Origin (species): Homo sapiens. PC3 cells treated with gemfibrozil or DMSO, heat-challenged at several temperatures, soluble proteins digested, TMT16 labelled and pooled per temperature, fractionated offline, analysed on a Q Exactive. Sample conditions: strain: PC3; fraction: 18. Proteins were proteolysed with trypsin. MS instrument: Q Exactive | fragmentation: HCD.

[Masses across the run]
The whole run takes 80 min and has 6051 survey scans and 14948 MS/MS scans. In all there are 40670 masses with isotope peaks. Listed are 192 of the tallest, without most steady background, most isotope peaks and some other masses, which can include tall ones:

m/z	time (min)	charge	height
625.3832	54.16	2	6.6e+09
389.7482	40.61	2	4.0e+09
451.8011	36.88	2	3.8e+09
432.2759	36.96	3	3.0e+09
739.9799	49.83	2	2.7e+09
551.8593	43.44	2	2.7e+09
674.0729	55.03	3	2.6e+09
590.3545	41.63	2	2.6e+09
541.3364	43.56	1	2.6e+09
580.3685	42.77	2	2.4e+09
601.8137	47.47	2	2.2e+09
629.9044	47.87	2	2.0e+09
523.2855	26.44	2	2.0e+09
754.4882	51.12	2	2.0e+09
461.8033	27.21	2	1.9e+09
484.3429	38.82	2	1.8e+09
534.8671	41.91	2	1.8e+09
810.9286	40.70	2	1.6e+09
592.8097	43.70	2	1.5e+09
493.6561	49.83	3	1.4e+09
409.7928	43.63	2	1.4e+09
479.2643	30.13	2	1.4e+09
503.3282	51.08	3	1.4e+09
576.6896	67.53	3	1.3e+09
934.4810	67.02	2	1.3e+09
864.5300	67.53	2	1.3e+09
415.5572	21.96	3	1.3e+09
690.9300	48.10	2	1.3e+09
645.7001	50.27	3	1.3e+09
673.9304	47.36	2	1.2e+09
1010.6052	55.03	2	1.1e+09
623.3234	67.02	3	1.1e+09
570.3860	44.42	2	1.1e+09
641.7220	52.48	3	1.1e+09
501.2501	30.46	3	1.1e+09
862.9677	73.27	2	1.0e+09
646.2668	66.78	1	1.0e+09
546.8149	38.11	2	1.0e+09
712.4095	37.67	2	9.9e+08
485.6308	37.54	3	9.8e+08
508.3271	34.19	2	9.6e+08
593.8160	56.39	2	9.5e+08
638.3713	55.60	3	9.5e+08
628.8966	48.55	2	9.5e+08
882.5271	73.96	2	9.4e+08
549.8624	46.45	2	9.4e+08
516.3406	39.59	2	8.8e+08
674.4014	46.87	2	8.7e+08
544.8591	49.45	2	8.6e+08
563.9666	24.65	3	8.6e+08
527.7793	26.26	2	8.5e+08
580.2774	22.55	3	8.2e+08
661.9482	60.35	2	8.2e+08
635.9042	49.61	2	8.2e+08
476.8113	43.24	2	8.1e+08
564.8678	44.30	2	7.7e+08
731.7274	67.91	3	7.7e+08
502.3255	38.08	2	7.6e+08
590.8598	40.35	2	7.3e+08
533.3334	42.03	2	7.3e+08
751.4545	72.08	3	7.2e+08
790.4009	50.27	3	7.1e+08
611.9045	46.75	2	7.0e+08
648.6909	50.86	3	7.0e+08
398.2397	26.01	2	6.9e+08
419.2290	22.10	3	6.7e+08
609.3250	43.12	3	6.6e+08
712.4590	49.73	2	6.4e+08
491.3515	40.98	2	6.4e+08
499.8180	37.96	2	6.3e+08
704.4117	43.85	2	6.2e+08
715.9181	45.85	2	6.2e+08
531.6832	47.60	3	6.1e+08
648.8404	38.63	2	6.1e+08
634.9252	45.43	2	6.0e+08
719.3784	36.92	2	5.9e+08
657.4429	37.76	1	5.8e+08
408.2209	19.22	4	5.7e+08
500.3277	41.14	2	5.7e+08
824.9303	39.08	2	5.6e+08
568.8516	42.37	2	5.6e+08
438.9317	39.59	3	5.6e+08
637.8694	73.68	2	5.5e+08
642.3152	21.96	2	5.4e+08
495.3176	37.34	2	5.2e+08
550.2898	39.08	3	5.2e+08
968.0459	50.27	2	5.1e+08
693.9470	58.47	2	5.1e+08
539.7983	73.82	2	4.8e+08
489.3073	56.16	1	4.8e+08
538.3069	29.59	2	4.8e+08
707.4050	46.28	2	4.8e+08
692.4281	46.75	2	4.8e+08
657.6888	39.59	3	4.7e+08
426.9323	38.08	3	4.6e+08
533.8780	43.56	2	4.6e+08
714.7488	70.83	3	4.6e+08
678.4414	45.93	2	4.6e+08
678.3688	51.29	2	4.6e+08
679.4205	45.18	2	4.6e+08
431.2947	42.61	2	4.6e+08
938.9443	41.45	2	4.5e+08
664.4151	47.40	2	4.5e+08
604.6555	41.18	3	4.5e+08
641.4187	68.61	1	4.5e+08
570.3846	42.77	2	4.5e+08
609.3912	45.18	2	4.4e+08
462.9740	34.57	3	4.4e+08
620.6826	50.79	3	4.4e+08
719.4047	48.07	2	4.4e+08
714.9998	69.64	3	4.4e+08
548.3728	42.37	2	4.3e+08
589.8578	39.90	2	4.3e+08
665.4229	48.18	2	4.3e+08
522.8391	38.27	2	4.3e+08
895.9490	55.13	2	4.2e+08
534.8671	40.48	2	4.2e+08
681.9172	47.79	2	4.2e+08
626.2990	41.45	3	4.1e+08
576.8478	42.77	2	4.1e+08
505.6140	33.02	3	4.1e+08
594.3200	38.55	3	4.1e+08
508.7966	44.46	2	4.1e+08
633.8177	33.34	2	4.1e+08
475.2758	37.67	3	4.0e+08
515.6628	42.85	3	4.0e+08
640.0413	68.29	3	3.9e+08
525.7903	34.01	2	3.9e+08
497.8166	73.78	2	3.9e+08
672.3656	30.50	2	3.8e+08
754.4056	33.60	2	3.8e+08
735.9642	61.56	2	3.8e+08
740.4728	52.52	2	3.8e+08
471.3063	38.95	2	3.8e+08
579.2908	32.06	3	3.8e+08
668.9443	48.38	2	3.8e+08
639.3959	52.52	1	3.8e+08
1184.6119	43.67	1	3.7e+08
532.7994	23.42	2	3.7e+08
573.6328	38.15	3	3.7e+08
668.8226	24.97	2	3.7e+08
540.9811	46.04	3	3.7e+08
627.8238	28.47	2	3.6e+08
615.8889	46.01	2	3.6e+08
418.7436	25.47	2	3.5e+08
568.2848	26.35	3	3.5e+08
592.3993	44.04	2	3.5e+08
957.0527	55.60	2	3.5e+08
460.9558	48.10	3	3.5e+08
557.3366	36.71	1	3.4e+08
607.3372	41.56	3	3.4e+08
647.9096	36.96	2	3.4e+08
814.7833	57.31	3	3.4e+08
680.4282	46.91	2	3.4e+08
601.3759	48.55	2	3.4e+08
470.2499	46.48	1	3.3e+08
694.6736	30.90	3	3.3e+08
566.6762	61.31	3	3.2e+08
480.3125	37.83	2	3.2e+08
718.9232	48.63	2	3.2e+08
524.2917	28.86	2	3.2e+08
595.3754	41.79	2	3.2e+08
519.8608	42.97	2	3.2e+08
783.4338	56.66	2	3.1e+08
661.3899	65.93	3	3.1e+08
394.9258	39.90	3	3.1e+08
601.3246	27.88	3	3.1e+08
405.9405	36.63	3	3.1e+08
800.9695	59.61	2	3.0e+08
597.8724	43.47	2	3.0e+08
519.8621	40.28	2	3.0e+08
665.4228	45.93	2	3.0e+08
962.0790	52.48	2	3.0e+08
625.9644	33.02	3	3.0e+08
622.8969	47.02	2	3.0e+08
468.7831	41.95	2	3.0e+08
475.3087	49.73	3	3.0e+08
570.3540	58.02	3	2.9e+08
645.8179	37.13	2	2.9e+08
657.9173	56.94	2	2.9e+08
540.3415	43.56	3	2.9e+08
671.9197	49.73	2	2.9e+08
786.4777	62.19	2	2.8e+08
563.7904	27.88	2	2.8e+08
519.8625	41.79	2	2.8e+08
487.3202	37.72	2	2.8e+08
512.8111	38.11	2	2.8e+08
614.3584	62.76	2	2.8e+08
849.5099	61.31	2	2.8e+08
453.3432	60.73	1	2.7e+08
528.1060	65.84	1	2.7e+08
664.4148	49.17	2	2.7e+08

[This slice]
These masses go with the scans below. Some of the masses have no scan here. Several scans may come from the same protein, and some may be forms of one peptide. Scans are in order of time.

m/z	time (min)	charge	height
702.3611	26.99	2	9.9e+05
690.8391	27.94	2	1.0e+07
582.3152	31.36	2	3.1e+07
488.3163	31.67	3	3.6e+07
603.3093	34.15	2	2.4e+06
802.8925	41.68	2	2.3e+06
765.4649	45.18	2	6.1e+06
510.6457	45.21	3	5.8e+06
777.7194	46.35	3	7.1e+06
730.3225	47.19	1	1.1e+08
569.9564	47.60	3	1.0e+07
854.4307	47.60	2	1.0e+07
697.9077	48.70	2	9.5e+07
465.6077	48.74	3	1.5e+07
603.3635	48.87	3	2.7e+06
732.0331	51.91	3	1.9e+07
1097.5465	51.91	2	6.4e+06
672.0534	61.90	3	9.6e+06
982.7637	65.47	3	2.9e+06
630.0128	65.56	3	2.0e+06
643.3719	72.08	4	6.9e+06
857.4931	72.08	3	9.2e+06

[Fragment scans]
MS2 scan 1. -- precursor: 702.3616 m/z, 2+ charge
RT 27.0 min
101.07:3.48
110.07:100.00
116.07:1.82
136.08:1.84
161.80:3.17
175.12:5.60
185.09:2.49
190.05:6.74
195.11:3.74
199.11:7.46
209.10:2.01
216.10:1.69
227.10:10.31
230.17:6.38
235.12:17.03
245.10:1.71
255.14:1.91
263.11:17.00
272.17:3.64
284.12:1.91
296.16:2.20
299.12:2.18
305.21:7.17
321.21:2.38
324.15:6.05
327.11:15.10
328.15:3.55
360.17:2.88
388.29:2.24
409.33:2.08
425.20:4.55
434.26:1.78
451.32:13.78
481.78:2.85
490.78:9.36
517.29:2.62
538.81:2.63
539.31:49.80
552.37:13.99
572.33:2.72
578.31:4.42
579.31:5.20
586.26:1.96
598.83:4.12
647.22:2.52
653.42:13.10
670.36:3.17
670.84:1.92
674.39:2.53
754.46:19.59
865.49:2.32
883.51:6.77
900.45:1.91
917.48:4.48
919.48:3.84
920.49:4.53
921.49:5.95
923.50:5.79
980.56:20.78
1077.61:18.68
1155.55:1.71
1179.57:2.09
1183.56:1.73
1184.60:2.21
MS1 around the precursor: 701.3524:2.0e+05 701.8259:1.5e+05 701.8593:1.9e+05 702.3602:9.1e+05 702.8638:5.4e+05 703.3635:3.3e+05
Candidate: [+42.0106]-M[+15.9949]HPPETTTK[+304.2071] (99%)
Source protein: Solute carrier family 12 member 6 (SLC12A6, Q9UHW9)
Matched peaks:
451.32,y1
552.37,y2
653.42,y3
754.46,y4
883.51,y5
980.56,y6
490.78,y6++
1077.61,y7
539.31,y7++
190.05,b1
327.11,b2
865.49,y5-H2O
481.78,y6-H2O++
598.83,y8-H2O++
263.11,b2-CH4SO
360.17,b3-CH4SO
586.26,b5-CH4SO
299.12,a2
670.36,precursor-CH4SO++
195.11,internal-PP
199.11,internal-PE-CO
227.10,internal-PE
235.12,internal-HP
324.15,internal-PPE
328.15,internal-PET
425.20,internal-PPET
110.07,imm H
305.21,whole tag

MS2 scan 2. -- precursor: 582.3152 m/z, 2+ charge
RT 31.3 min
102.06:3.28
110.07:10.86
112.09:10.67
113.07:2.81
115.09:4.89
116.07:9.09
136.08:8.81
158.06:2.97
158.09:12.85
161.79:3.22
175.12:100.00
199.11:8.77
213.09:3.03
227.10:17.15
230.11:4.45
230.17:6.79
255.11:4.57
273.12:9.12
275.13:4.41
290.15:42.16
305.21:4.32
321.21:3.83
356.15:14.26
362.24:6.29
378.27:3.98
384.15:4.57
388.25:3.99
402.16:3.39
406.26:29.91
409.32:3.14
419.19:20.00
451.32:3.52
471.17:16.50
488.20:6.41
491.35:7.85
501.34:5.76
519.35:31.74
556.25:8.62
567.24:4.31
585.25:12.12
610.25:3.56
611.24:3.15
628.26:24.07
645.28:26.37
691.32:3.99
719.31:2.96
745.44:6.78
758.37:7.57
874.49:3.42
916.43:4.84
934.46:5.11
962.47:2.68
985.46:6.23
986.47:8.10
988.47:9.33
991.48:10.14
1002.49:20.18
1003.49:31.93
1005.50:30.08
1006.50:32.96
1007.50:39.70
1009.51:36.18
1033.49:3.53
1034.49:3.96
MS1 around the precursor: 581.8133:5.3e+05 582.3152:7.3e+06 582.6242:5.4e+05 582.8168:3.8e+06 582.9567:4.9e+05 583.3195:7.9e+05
Candidate: [+304.2071]-TIPEEDR (98%)
Source protein: Importin-7 (IPO7, O95373)
Matched peaks:
175.12,y1
290.15,y2
419.19,y3
645.28,y5
758.37,y6
406.26,b1
519.35,b2
745.44,b4
874.49,b5
158.09,y1-NH3
273.12,y2-NH3
402.16,y3-NH3
628.26,y5-NH3
501.34,b2-H2O
378.27,a1
491.35,a2
199.11,internal-PE-CO
227.10,internal-PE
356.15,internal-PEE
471.17,internal-PEED
102.06,imm E
112.09,imm R-NH3
305.21,whole tag

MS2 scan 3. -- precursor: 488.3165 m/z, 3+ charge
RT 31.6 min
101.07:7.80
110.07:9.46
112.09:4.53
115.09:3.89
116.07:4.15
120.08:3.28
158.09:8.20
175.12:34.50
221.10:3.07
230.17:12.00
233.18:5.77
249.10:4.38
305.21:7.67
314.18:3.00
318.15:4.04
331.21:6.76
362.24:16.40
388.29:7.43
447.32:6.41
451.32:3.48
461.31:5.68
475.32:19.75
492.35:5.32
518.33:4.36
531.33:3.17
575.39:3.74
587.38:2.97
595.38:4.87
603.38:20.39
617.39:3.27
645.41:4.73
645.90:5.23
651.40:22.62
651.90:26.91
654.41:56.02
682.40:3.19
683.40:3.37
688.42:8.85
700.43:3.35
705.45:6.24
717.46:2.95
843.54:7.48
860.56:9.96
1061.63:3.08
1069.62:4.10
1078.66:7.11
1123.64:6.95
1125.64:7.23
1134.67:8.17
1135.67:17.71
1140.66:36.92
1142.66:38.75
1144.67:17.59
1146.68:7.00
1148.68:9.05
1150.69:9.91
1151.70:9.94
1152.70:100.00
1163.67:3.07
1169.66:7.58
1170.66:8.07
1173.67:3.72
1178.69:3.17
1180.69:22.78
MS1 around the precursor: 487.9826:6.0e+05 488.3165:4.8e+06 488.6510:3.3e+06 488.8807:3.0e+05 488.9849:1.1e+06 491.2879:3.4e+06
Candidate: [+304.2071]-GLQPK[+304.2071]GVR (99%)
Source protein: Filamin-B (FLNB, O75369) (or a close relative)
Matched peaks:
175.12,y1
331.21,y3
860.56,y5
362.24,b1
475.32,b2
603.38,b3
700.43,b4
595.38,b6++
158.09,y1-NH3
314.18,y3-NH3
843.54,y5-NH3
683.40,b4-NH3
447.32,a2
575.39,a3
587.38,internal-PK[+304.2071]G
101.07,imm Q
112.09,imm R-NH3
305.21,whole tag

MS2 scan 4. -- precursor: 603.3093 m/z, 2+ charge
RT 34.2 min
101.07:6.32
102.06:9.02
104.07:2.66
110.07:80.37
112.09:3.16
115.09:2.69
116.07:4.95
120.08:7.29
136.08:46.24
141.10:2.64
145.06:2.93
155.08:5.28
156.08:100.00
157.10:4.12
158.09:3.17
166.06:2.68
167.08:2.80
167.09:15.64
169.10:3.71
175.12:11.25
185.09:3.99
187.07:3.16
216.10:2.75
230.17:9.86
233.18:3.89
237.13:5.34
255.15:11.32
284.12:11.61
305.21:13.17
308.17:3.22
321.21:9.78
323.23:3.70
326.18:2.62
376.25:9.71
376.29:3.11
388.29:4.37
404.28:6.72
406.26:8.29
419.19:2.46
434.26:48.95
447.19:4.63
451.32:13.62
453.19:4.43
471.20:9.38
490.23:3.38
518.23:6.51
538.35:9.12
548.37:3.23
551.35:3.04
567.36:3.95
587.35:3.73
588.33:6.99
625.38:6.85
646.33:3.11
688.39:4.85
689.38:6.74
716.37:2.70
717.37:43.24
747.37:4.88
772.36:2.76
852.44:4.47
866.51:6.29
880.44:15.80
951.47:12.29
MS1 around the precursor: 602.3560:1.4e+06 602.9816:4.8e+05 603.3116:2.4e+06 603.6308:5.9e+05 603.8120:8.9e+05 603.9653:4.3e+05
Candidate: [+304.2071]-EPGEYAVH (98%)
Source protein: Filamin-B (FLNB, O75369) (or a close relative)
Matched peaks:
156.08,y1
255.15,y2
326.18,y3
772.36,y7
434.26,b1
588.33,b3
717.37,b4
880.44,b5
951.47,b6
237.13,y2-H2O
308.17,y3-H2O
406.26,a1
689.38,a4
852.44,a5
155.08,internal-PG
187.07,internal-GE
284.12,internal-PGE
447.19,internal-PGEY
518.23,internal-PGEYA
102.06,imm E
110.07,imm H
136.08,imm Y
305.21,whole tag

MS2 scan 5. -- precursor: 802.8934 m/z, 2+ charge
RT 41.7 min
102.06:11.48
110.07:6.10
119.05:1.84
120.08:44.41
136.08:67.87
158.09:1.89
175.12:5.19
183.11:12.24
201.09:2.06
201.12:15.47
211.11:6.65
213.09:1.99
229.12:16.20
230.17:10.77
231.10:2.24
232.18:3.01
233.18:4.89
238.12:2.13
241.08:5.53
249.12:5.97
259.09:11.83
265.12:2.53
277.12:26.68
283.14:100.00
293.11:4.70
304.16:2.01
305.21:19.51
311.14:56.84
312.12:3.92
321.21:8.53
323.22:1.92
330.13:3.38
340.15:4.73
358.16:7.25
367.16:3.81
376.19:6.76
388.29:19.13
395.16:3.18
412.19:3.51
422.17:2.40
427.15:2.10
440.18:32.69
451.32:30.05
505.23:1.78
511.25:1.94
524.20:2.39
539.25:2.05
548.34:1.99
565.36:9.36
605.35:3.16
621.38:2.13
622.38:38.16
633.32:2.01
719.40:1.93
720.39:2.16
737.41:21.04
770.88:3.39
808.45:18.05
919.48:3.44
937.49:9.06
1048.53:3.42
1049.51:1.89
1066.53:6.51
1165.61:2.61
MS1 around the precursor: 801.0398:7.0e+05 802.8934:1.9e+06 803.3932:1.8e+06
Candidate: YFEVEEADGNK[+304.2071] (99%)
Source protein: Oxygen-dependent coproporphyrinogen-III oxidase, mitochondrial (CPOX, P36551)
Matched peaks:
451.32,y1
565.36,y2
622.38,y3
737.41,y4
808.45,y5
937.49,y6
1066.53,y7
1165.61,y8
311.14,b2
440.18,b3
539.25,b4
548.34,y2-NH3
605.35,y3-NH3
719.40,y4-H2O
720.39,y4-NH3
919.48,y6-H2O
1048.53,y7-H2O
1049.51,y7-NH3
422.17,b3-H2O
283.14,a2
412.19,a3
511.25,a4
201.09,internal-EA
201.12,internal-EV-CO
211.11,internal-EV-H2O
229.12,internal-EV
231.10,internal-EE-CO
241.08,internal-EE-H2O
249.12,internal-FE-CO
259.09,internal-EE
277.12,internal-FE
312.12,internal-EEA-H2O
330.13,internal-EEA
340.15,internal-EVE-H2O
358.16,internal-EVE
376.19,internal-FEV
505.23,internal-FEVE
102.06,imm E
120.08,imm F
136.08,imm Y
305.21,whole tag

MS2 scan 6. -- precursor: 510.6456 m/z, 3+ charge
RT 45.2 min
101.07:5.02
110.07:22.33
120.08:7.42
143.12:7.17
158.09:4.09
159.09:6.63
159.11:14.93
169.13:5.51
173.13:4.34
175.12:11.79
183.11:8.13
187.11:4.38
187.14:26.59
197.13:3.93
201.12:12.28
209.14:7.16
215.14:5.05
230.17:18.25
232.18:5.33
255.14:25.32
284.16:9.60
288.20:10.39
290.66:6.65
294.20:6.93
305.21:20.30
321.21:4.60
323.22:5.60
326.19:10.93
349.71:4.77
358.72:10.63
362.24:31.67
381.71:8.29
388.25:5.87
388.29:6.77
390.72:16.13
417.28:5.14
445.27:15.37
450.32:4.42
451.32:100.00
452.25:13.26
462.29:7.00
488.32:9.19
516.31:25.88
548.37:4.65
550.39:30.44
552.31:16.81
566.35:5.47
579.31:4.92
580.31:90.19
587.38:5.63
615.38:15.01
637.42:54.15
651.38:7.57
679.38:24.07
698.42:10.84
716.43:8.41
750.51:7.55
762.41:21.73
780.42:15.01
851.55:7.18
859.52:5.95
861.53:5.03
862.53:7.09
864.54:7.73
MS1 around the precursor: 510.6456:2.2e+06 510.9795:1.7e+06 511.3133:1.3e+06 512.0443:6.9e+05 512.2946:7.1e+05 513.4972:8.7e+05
Candidate: [+304.2071]-GM[+15.9949]AVTISVK[+304.2071] (99%)
Source protein: Interleukin-18 (IL18, Q14116)
Matched peaks:
451.32,y1
550.39,y2
637.42,y3
750.51,y4
851.55,y5
362.24,b1
580.31,b3
679.38,b4
780.42,b5
417.28,y5-H2O++
445.27,b2-CH4SO
516.31,b3-CH4SO
615.38,b4-CH4SO
716.43,b5-CH4SO
762.41,b5-H2O
552.31,a3
651.38,a4
159.11,internal-SV-CO
173.13,internal-VT-CO
183.11,internal-VT-H2O
187.11,internal-SV
187.14,internal-TI-CO
197.13,internal-TI-H2O
201.12,internal-VT
215.14,internal-TI
305.21,whole tag

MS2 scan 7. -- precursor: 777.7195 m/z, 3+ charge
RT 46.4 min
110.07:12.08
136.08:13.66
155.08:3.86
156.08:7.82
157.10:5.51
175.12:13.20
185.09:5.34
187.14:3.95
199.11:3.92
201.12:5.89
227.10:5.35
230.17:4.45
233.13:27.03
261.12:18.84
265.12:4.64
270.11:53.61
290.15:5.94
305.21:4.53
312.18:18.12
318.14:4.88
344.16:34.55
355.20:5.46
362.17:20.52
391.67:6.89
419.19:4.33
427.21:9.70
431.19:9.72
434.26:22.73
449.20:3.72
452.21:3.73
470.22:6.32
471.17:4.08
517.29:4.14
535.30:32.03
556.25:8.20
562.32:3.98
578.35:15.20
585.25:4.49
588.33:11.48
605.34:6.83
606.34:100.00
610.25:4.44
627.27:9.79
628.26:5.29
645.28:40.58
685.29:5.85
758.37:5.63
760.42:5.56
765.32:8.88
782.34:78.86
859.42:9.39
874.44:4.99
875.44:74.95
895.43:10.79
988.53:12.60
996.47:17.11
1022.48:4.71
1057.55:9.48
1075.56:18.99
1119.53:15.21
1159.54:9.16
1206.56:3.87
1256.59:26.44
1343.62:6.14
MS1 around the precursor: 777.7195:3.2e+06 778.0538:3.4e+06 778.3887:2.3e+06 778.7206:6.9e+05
Candidate: [+304.2071]-ETAPGDISPYTIPEEDRH (99%)
Source protein: Importin-7 (IPO7, O95373)
Matched peaks:
156.08,y1
312.18,y2
427.21,y3
556.25,y4
685.29,y5
782.34,y6
391.67,y6++
895.43,y7
996.47,y8
1159.54,y9
1256.59,y10
1343.62,y11
434.26,b1
535.30,b2
606.34,b3
760.42,b5
875.44,b6
988.53,b7
1075.56,b8
765.32,y6-NH3
517.29,b2-H2O
588.33,b3-H2O
1057.55,b8-H2O
578.35,a3
155.08,internal-PG
157.10,internal-SP-CO
185.09,internal-SP
199.11,internal-PE-CO
201.12,internal-IS
227.10,internal-PE
233.13,internal-PY-CO
261.12,internal-PY
265.12,internal-YT
270.11,internal-PGD
344.16,internal-PYT-H2O
362.17,internal-PYT
449.20,internal-SPYT
470.22,internal-PGDIS
471.17,internal-PEED
627.27,internal-PEEDR
110.07,imm H
136.08,imm Y
305.21,whole tag

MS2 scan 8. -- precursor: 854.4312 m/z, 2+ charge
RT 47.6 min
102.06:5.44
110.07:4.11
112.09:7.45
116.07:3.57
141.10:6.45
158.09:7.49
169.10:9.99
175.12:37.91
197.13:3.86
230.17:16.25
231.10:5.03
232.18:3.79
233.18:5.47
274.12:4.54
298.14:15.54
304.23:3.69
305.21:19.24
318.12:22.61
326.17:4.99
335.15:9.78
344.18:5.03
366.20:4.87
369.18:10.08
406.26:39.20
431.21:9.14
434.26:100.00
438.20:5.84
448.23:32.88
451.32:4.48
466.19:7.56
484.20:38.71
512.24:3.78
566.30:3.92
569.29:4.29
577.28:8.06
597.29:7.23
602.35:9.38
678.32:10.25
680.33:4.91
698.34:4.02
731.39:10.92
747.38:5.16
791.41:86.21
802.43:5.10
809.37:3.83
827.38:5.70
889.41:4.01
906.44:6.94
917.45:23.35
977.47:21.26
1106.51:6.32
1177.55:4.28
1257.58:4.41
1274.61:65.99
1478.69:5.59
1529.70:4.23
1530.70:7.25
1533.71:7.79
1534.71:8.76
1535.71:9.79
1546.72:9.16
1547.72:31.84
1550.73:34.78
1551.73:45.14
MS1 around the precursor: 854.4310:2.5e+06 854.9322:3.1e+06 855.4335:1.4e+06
Candidate: [+304.2071]-EPAEADITELC[+57.0215]R (99%)
Source protein: Biogenesis of lysosome-related organelles complex 1 subunit 2 (BLOC1S2, Q6QNY1)
Matched peaks:
175.12,y1
335.15,y2
448.23,y3
577.28,y4
678.32,y5
791.41,y6
906.44,y7
977.47,y8
1106.51,y9
1177.55,y10
1274.61,y11
434.26,b1
602.35,b3
731.39,b4
802.43,b5
917.45,b6
158.09,y1-NH3
318.12,y2-NH3
431.21,y3-NH3
889.41,y7-NH3
1257.58,y11-NH3
406.26,a1
141.10,internal-PA-CO
169.10,internal-PA
231.10,internal-TE
274.12,internal-LC[+57.0215]
298.14,internal-PAE
326.17,internal-ITE-H2O
344.18,internal-ITE
369.18,internal-PAEA
484.20,internal-PAEAD
597.29,internal-PAEADI
102.06,imm E
112.09,imm R-NH3
305.21,whole tag

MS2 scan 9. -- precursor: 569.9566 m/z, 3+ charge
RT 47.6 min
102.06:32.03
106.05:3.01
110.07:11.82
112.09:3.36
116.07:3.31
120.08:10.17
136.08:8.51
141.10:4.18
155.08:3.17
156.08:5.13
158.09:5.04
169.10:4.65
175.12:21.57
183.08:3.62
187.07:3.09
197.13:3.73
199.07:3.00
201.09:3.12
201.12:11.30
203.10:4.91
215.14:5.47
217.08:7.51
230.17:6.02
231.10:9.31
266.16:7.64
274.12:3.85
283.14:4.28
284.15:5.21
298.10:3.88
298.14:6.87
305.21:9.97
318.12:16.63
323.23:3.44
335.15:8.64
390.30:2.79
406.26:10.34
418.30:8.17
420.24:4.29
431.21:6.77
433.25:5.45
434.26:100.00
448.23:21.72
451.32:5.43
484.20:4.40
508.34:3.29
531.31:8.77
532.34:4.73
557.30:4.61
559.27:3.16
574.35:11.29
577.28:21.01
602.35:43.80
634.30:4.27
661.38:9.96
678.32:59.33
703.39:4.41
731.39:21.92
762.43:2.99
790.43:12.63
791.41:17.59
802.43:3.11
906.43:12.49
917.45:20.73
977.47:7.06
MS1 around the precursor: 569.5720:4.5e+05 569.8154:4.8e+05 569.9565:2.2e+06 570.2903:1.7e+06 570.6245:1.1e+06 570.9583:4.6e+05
Same neutral mass as scan 8, at another charge and at about the same time. Shared peaks include that scan's y1, y2, y3, y4, y5, y6, y7 and y8.
Candidate: [+304.2071]-EPAEADITELC[+57.0215]R (99%)
Source protein: Biogenesis of lysosome-related organelles complex 1 subunit 2 (BLOC1S2, Q6QNY1)
Matched peaks:
175.12,y1
335.15,y2
448.23,y3
577.28,y4
678.32,y5
791.41,y6
906.43,y7
977.47,y8
434.26,b1
531.31,b2
602.35,b3
731.39,b4
802.43,b5
917.45,b6
158.09,y1-NH3
318.12,y2-NH3
431.21,y3-NH3
559.27,y4-H2O
406.26,a1
574.35,a3
703.39,a4
141.10,internal-PA-CO
169.10,internal-PA
183.08,internal-AE-H2O
187.07,internal-AD
197.13,internal-IT-H2O
201.09,internal-AE
203.10,internal-TE-CO
215.14,internal-IT
231.10,internal-TE
274.12,internal-LC[+57.0215]
298.14,internal-PAE
484.20,internal-PAEAD
102.06,imm E
112.09,imm R-NH3
305.21,whole tag

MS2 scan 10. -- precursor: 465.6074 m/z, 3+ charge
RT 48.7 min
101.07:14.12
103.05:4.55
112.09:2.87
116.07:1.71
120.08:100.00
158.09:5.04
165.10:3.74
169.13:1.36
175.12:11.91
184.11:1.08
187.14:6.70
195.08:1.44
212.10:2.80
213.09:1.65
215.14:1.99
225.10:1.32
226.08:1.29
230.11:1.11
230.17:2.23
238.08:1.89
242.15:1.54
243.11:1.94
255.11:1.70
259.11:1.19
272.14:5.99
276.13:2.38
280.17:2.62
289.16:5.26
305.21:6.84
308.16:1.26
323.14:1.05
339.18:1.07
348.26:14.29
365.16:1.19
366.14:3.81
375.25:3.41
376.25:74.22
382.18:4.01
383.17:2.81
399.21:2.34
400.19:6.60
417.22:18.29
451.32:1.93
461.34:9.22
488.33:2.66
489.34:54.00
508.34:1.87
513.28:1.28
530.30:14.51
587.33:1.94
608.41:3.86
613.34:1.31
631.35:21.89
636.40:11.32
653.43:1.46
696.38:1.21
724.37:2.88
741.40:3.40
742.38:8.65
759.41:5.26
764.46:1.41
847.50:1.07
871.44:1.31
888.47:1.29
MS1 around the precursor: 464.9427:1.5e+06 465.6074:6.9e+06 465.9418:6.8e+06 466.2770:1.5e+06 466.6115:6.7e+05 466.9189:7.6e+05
Candidate: [+304.2071]-AIFQTIQNR (99%)
Source protein: Importin-7 (IPO7, O95373)
Matched peaks:
175.12,y1
289.16,y2
417.22,y3
530.30,y4
631.35,y5
759.41,y6
376.25,b1
489.34,b2
636.40,b3
764.46,b4
158.09,y1-NH3
272.14,y2-NH3
399.21,y3-H2O
400.19,y3-NH3
513.28,y4-NH3
613.34,y5-H2O
741.40,y6-H2O
742.38,y6-NH3
888.47,y7-H2O
847.50,b5-H2O
348.26,a1
461.34,a2
608.41,a3
187.14,internal-TI-CO
212.10,internal-QT-H2O
215.14,internal-TI
230.11,internal-QT
242.15,internal-IQ
243.11,internal-QN
276.13,internal-FQ
101.07,imm Q
112.09,imm R-NH3
120.08,imm F
305.21,whole tag

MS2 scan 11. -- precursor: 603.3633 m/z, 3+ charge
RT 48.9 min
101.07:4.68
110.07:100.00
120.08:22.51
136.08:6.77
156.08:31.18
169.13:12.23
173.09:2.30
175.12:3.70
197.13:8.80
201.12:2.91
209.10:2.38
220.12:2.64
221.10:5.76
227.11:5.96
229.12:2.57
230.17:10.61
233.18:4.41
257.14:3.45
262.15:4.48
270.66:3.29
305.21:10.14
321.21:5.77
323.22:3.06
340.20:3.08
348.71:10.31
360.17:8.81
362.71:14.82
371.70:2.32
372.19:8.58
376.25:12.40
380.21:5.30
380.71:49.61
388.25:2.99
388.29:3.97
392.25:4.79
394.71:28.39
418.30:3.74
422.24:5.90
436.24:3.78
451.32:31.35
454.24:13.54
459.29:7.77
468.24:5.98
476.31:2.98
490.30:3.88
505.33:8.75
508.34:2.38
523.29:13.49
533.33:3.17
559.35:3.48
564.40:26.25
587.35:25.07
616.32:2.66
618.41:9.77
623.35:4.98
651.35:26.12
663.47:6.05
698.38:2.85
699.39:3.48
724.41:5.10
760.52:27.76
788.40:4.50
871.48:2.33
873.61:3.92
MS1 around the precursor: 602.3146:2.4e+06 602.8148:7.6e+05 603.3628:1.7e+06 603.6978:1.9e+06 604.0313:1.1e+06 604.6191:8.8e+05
Candidate: [+304.2071]-AM[+15.9949]QHFLPVLK[+304.2071] (99%)
Source protein: Importin-7 (IPO7, O95373)
Matched peaks:
451.32,y1
564.40,y2
663.47,y3
760.52,y4
873.61,y5
376.25,b1
523.29,b2
651.35,b3
788.40,b4
394.71,b4++
468.24,b5++
459.29,b2-CH4SO
587.35,b3-CH4SO
724.41,b4-CH4SO
871.48,b5-CH4SO
623.35,a3
169.13,internal-PV-CO
197.13,internal-PV
101.07,imm Q
110.07,imm H
120.08,imm F
305.21,whole tag

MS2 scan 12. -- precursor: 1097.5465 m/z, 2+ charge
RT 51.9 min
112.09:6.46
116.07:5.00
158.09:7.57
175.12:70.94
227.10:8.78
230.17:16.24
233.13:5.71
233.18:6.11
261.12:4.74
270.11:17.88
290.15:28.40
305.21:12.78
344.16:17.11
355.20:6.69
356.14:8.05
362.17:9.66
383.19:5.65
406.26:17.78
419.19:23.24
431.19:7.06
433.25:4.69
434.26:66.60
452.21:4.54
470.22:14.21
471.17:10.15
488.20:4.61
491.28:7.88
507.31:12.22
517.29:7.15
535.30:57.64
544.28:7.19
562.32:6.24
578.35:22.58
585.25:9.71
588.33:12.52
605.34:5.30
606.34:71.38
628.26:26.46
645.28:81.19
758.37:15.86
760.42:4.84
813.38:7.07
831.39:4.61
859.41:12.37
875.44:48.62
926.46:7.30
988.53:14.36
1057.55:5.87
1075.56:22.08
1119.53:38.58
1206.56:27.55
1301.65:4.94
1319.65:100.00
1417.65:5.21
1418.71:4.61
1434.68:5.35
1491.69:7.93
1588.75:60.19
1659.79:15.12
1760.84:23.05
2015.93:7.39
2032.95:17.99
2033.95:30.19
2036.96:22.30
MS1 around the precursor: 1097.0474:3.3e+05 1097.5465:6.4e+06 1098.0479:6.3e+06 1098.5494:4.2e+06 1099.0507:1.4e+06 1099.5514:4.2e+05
Compared with scan 7, the neutral mass is about 137.06 Da lighter. Recurring here: that scan's b1, b2, b3, b5, b6, b7 and b8. Moved by the same mass: scan 7's y2 to 175.12 (y1 here), y3 to 290.15 (y2 here), y4 to 419.19 (y3 here), y6 to 645.28 (y5 here), y7 to 758.37 (y6 here).
Candidate: [+304.2071]-ETAPGDISPYTIPEEDR (99%)
Source protein: Importin-7 (IPO7, O95373)
Matched peaks:
175.12,y1
290.15,y2
419.19,y3
645.28,y5
758.37,y6
859.41,y7
1119.53,y9
1206.56,y10
1319.65,y11
1434.68,y12
1491.69,y13
1588.75,y14
1659.79,y15
1760.84,y16
434.26,b1
535.30,b2
606.34,b3
760.42,b5
875.44,b6
988.53,b7
1075.56,b8
158.09,y1-NH3
628.26,y5-NH3
1301.65,y11-H2O
1417.65,y12-NH3
517.29,b2-H2O
588.33,b3-H2O
1057.55,b8-H2O
1418.71,b11-H2O
406.26,a1
507.31,a2
578.35,a3
227.10,internal-PE
233.13,internal-PY-CO
261.12,internal-PY
270.11,internal-PGD
344.16,internal-PYT-H2O
356.14,internal-PEE
362.17,internal-PYT
383.19,internal-PGDI
470.22,internal-PGDIS
471.17,internal-PEED
112.09,imm R-NH3
305.21,whole tag

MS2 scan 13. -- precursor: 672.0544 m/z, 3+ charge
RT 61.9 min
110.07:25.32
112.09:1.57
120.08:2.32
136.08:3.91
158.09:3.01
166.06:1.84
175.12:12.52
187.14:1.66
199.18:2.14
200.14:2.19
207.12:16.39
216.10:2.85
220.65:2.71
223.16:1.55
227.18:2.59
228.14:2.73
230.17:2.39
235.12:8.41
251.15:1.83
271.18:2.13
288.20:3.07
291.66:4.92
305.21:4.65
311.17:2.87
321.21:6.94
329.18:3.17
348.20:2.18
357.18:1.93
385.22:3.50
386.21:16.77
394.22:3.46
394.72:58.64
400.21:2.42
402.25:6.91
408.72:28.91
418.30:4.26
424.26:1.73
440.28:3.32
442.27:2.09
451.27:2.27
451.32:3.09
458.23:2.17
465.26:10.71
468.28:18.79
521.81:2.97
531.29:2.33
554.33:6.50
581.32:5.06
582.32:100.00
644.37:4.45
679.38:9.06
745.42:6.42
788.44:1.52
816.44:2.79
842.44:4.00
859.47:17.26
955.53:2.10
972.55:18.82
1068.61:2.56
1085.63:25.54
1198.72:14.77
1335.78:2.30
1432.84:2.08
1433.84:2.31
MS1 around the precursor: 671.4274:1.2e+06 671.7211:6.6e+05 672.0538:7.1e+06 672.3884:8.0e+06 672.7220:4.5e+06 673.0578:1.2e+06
Candidate: [+304.2071]-YNPHLLLNTLENLR (99%)
Source protein: Importin-7 (IPO7, O95373)
Matched peaks:
175.12,y1
288.20,y2
402.25,y3
531.29,y4
644.37,y5
745.42,y6
859.47,y7
972.55,y8
1085.63,y9
1198.72,y10
1335.78,y11
1432.84,y12
468.28,b1
582.32,b2
679.38,b3
816.44,b4
408.72,b4++
465.26,b5++
521.81,b6++
158.09,y1-NH3
271.18,y2-NH3
385.22,y3-NH3
842.44,y7-NH3
1068.61,y9-NH3
400.21,b4-NH3++
440.28,a1
554.33,a2
788.44,a4
199.18,internal-LL-CO
200.14,internal-LN-CO
207.12,internal-PH-CO
216.10,internal-NT
223.16,internal-HL-CO
227.18,internal-LL
228.14,internal-LN
235.12,internal-PH
251.15,internal-HL
311.17,internal-LNT-H2O
329.18,internal-LNT
348.20,internal-PHL
357.18,internal-LEN
442.27,internal-LLNT
458.23,internal-NTLE
110.07,imm H
112.09,imm R-NH3
136.08,imm Y
305.21,whole tag
1433.84,y12 isotope

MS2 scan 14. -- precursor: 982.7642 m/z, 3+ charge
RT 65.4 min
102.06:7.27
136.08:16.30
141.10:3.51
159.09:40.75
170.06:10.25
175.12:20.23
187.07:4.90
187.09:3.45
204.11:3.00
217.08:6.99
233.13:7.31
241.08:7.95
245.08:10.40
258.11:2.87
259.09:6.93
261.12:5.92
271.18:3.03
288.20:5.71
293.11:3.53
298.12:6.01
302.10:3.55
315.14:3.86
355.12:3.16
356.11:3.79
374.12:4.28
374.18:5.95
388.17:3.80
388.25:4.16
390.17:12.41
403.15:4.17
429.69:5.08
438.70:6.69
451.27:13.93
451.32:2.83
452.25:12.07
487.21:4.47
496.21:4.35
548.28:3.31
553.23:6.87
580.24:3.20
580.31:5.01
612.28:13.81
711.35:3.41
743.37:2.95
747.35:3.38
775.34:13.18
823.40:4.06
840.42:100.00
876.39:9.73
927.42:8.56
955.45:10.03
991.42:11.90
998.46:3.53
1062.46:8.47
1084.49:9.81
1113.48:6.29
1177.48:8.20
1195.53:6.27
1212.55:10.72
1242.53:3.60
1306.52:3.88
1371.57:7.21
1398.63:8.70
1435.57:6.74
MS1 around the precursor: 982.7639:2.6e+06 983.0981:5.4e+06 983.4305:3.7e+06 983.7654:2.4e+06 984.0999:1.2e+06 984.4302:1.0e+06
Candidate: [+304.2071]-M[+15.9949]C[+57.0215]YTDADEELWQEDPYEYIR (99%)
Source protein: Importin-7 (IPO7, O95373)
Matched peaks:
175.12,y1
288.20,y2
451.27,y3
580.31,y4
743.37,y5
840.42,y6
955.45,y7
1084.49,y8
1212.55,y9
1398.63,y10
452.25,b1
612.28,b2
775.34,b3
876.39,b4
991.42,b5
1062.46,b6
1177.48,b7
1306.52,b8
1435.57,b9
271.18,y2-NH3
823.40,y6-NH3
1195.53,y9-NH3
548.28,b2-CH4SO
711.35,b3-CH4SO
927.42,b5-CH4SO
998.46,b6-CH4SO
1113.48,b7-CH4SO
1242.53,b8-CH4SO
1371.57,b9-CH4SO
747.35,a3
187.07,internal-DA
217.08,internal-TD
233.13,internal-PY-CO
241.08,internal-EE-H2O
245.08,internal-DE
258.11,internal-QE
259.09,internal-EE
261.12,internal-PY
293.11,internal-YE
302.10,internal-DAD
315.14,internal-WQ
356.11,internal-DEE-H2O
374.12,internal-DEE
390.17,internal-PYE
403.15,internal-TDAD
553.23,internal-PYEY
102.06,imm E
136.08,imm Y
159.09,imm W

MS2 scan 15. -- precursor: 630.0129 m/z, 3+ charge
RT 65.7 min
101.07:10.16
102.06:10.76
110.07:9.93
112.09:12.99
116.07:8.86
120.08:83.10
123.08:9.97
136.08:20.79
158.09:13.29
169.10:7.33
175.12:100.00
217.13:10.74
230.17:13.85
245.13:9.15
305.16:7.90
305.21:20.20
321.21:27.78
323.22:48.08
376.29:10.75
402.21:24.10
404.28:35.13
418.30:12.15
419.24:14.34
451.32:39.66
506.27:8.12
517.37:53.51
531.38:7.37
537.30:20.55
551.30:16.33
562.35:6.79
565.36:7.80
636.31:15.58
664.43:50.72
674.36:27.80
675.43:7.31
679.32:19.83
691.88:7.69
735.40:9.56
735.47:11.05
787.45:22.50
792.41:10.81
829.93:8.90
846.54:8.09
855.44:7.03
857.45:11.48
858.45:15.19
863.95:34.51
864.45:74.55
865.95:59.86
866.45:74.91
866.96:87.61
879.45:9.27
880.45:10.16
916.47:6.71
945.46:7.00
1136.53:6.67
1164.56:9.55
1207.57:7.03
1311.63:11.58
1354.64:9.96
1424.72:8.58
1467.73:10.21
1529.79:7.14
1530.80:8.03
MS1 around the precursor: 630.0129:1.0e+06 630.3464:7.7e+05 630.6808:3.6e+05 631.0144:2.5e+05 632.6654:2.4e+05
Candidate: [+304.2071]-VLFASQEIPASPFR and a sodium ion in place of a proton (+21.982 Da), position not fixed by the fragments (90%)
Source protein: Filamin-B (FLNB, O75369)
Matched peaks:
175.12,y1
419.24,y3
506.27,y4
674.36,y6
787.45,y7
404.28,b1
517.37,b2
664.43,b3
735.47,b4
158.09,y1-NH3
305.16,y2-NH3
402.21,y3-NH3
245.13,y4-NH3++
1136.53,y10-NH3
1207.57,y11-NH3
1354.64,y12-NH3
1467.73,y13-NH3
376.29,a1
101.07,imm Q
112.09,imm R-NH3
120.08,imm F
305.21,whole tag

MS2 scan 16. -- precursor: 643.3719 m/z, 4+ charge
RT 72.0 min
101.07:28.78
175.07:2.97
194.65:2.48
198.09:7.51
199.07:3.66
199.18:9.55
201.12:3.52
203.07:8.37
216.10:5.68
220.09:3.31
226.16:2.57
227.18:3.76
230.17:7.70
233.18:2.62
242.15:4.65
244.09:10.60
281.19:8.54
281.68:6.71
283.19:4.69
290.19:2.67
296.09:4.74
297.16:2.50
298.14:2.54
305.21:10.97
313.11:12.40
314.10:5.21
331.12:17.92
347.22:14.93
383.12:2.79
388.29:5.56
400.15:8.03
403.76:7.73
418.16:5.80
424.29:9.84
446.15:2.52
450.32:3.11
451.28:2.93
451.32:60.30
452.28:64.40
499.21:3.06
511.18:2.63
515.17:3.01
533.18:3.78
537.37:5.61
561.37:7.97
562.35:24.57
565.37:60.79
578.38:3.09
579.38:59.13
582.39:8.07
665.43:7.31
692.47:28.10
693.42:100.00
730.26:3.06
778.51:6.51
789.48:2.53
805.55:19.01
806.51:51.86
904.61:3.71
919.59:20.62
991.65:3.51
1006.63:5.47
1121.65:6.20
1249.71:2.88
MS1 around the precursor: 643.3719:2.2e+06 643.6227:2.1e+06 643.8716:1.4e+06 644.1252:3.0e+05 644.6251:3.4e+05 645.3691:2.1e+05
Candidate: [+304.2071]-FIQLLSDQSDQSVLIQK[+304.2071] (99%)
Source protein: Importin-7 (IPO7, O95373)
Matched peaks:
451.32,y1
226.16,y1++
579.38,y2
290.19,y2++
692.47,y3
805.55,y4
904.61,y5
991.65,y6
452.28,b1
565.37,b2
693.42,b3
806.51,b4
919.59,b5
1006.63,b6
1121.65,b7
1249.71,b8
561.37,y2-H2O
562.35,y2-NH3
281.68,y2-NH3++
789.48,b4-NH3
424.29,a1
537.37,a2
665.43,a3
778.51,a4
175.07,internal-SD-CO
198.09,internal-QS-H2O
199.18,internal-LL-CO
201.12,internal-LS
203.07,internal-SD
216.10,internal-QS
227.18,internal-LL
242.15,internal-IQ
244.09,internal-DQ
313.11,internal-SDQ-H2O
331.12,internal-SDQ
418.16,internal-SDQS
446.15,internal-DQSD
101.07,imm Q
305.21,whole tag

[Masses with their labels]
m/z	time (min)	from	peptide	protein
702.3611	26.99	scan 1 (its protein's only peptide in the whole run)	[+42.0106]-M[+15.9949]HPPETTTK[+304.2071]	SLC12A6 (rests on one peptide)
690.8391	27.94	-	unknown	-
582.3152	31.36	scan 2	[+304.2071]-TIPEEDR	IPO7
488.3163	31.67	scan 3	[+304.2071]-GLQPK[+304.2071]GVR	FLNB (or a close relative)
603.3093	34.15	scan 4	[+304.2071]-EPGEYAVH	FLNB (or a close relative)
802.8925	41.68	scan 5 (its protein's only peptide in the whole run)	YFEVEEADGNK[+304.2071]	CPOX (rests on one peptide)
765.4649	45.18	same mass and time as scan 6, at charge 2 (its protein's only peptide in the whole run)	[+304.2071]-GM[+15.9949]AVTISVK[+304.2071]	IL18 (rests on one peptide)
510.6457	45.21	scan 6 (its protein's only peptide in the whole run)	[+304.2071]-GM[+15.9949]AVTISVK[+304.2071]	IL18 (rests on one peptide)
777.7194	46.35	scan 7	[+304.2071]-ETAPGDISPYTIPEEDRH	IPO7
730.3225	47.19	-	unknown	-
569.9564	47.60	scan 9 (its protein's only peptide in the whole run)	[+304.2071]-EPAEADITELC[+57.0215]R	BLOC1S2 (rests on one peptide)
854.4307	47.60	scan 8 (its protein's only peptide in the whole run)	[+304.2071]-EPAEADITELC[+57.0215]R	BLOC1S2 (rests on one peptide)
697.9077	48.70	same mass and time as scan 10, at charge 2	[+304.2071]-AIFQTIQNR	IPO7
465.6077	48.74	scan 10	[+304.2071]-AIFQTIQNR	IPO7
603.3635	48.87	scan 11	[+304.2071]-AM[+15.9949]QHFLPVLK[+304.2071]	IPO7
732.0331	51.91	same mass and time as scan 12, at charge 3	[+304.2071]-ETAPGDISPYTIPEEDR	IPO7
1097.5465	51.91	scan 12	[+304.2071]-ETAPGDISPYTIPEEDR	IPO7
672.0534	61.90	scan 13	[+304.2071]-YNPHLLLNTLENLR	IPO7
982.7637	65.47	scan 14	[+304.2071]-M[+15.9949]C[+57.0215]YTDADEELWQEDPYEYIR	IPO7
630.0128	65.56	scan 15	[+304.2071]-VLFASQEIPASPFR with a sodium ion in place of a proton (+21.982 Da); the site is not settled	FLNB
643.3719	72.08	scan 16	[+304.2071]-FIQLLSDQSDQSVLIQK[+304.2071]	IPO7
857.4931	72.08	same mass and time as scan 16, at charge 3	[+304.2071]-FIQLLSDQSDQSVLIQK[+304.2071]	IPO7

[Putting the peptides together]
- Scans 2, 7, 10, 11, 12, 13, 14 and 16: 8 peptides of Importin-7 (IPO7, O95373). These scans cover residues 72-89, 173-182, 185-201, 358-377, 792-805 and 964-972 of its 1038 residues.
- Scans 3, 4 and 15: 3 peptides of Filamin-B (FLNB, O75369). These scans cover residues 461-468, 612-619 and 823-836 of its 2602 residues. 2 of the peptides could also come from a close relative.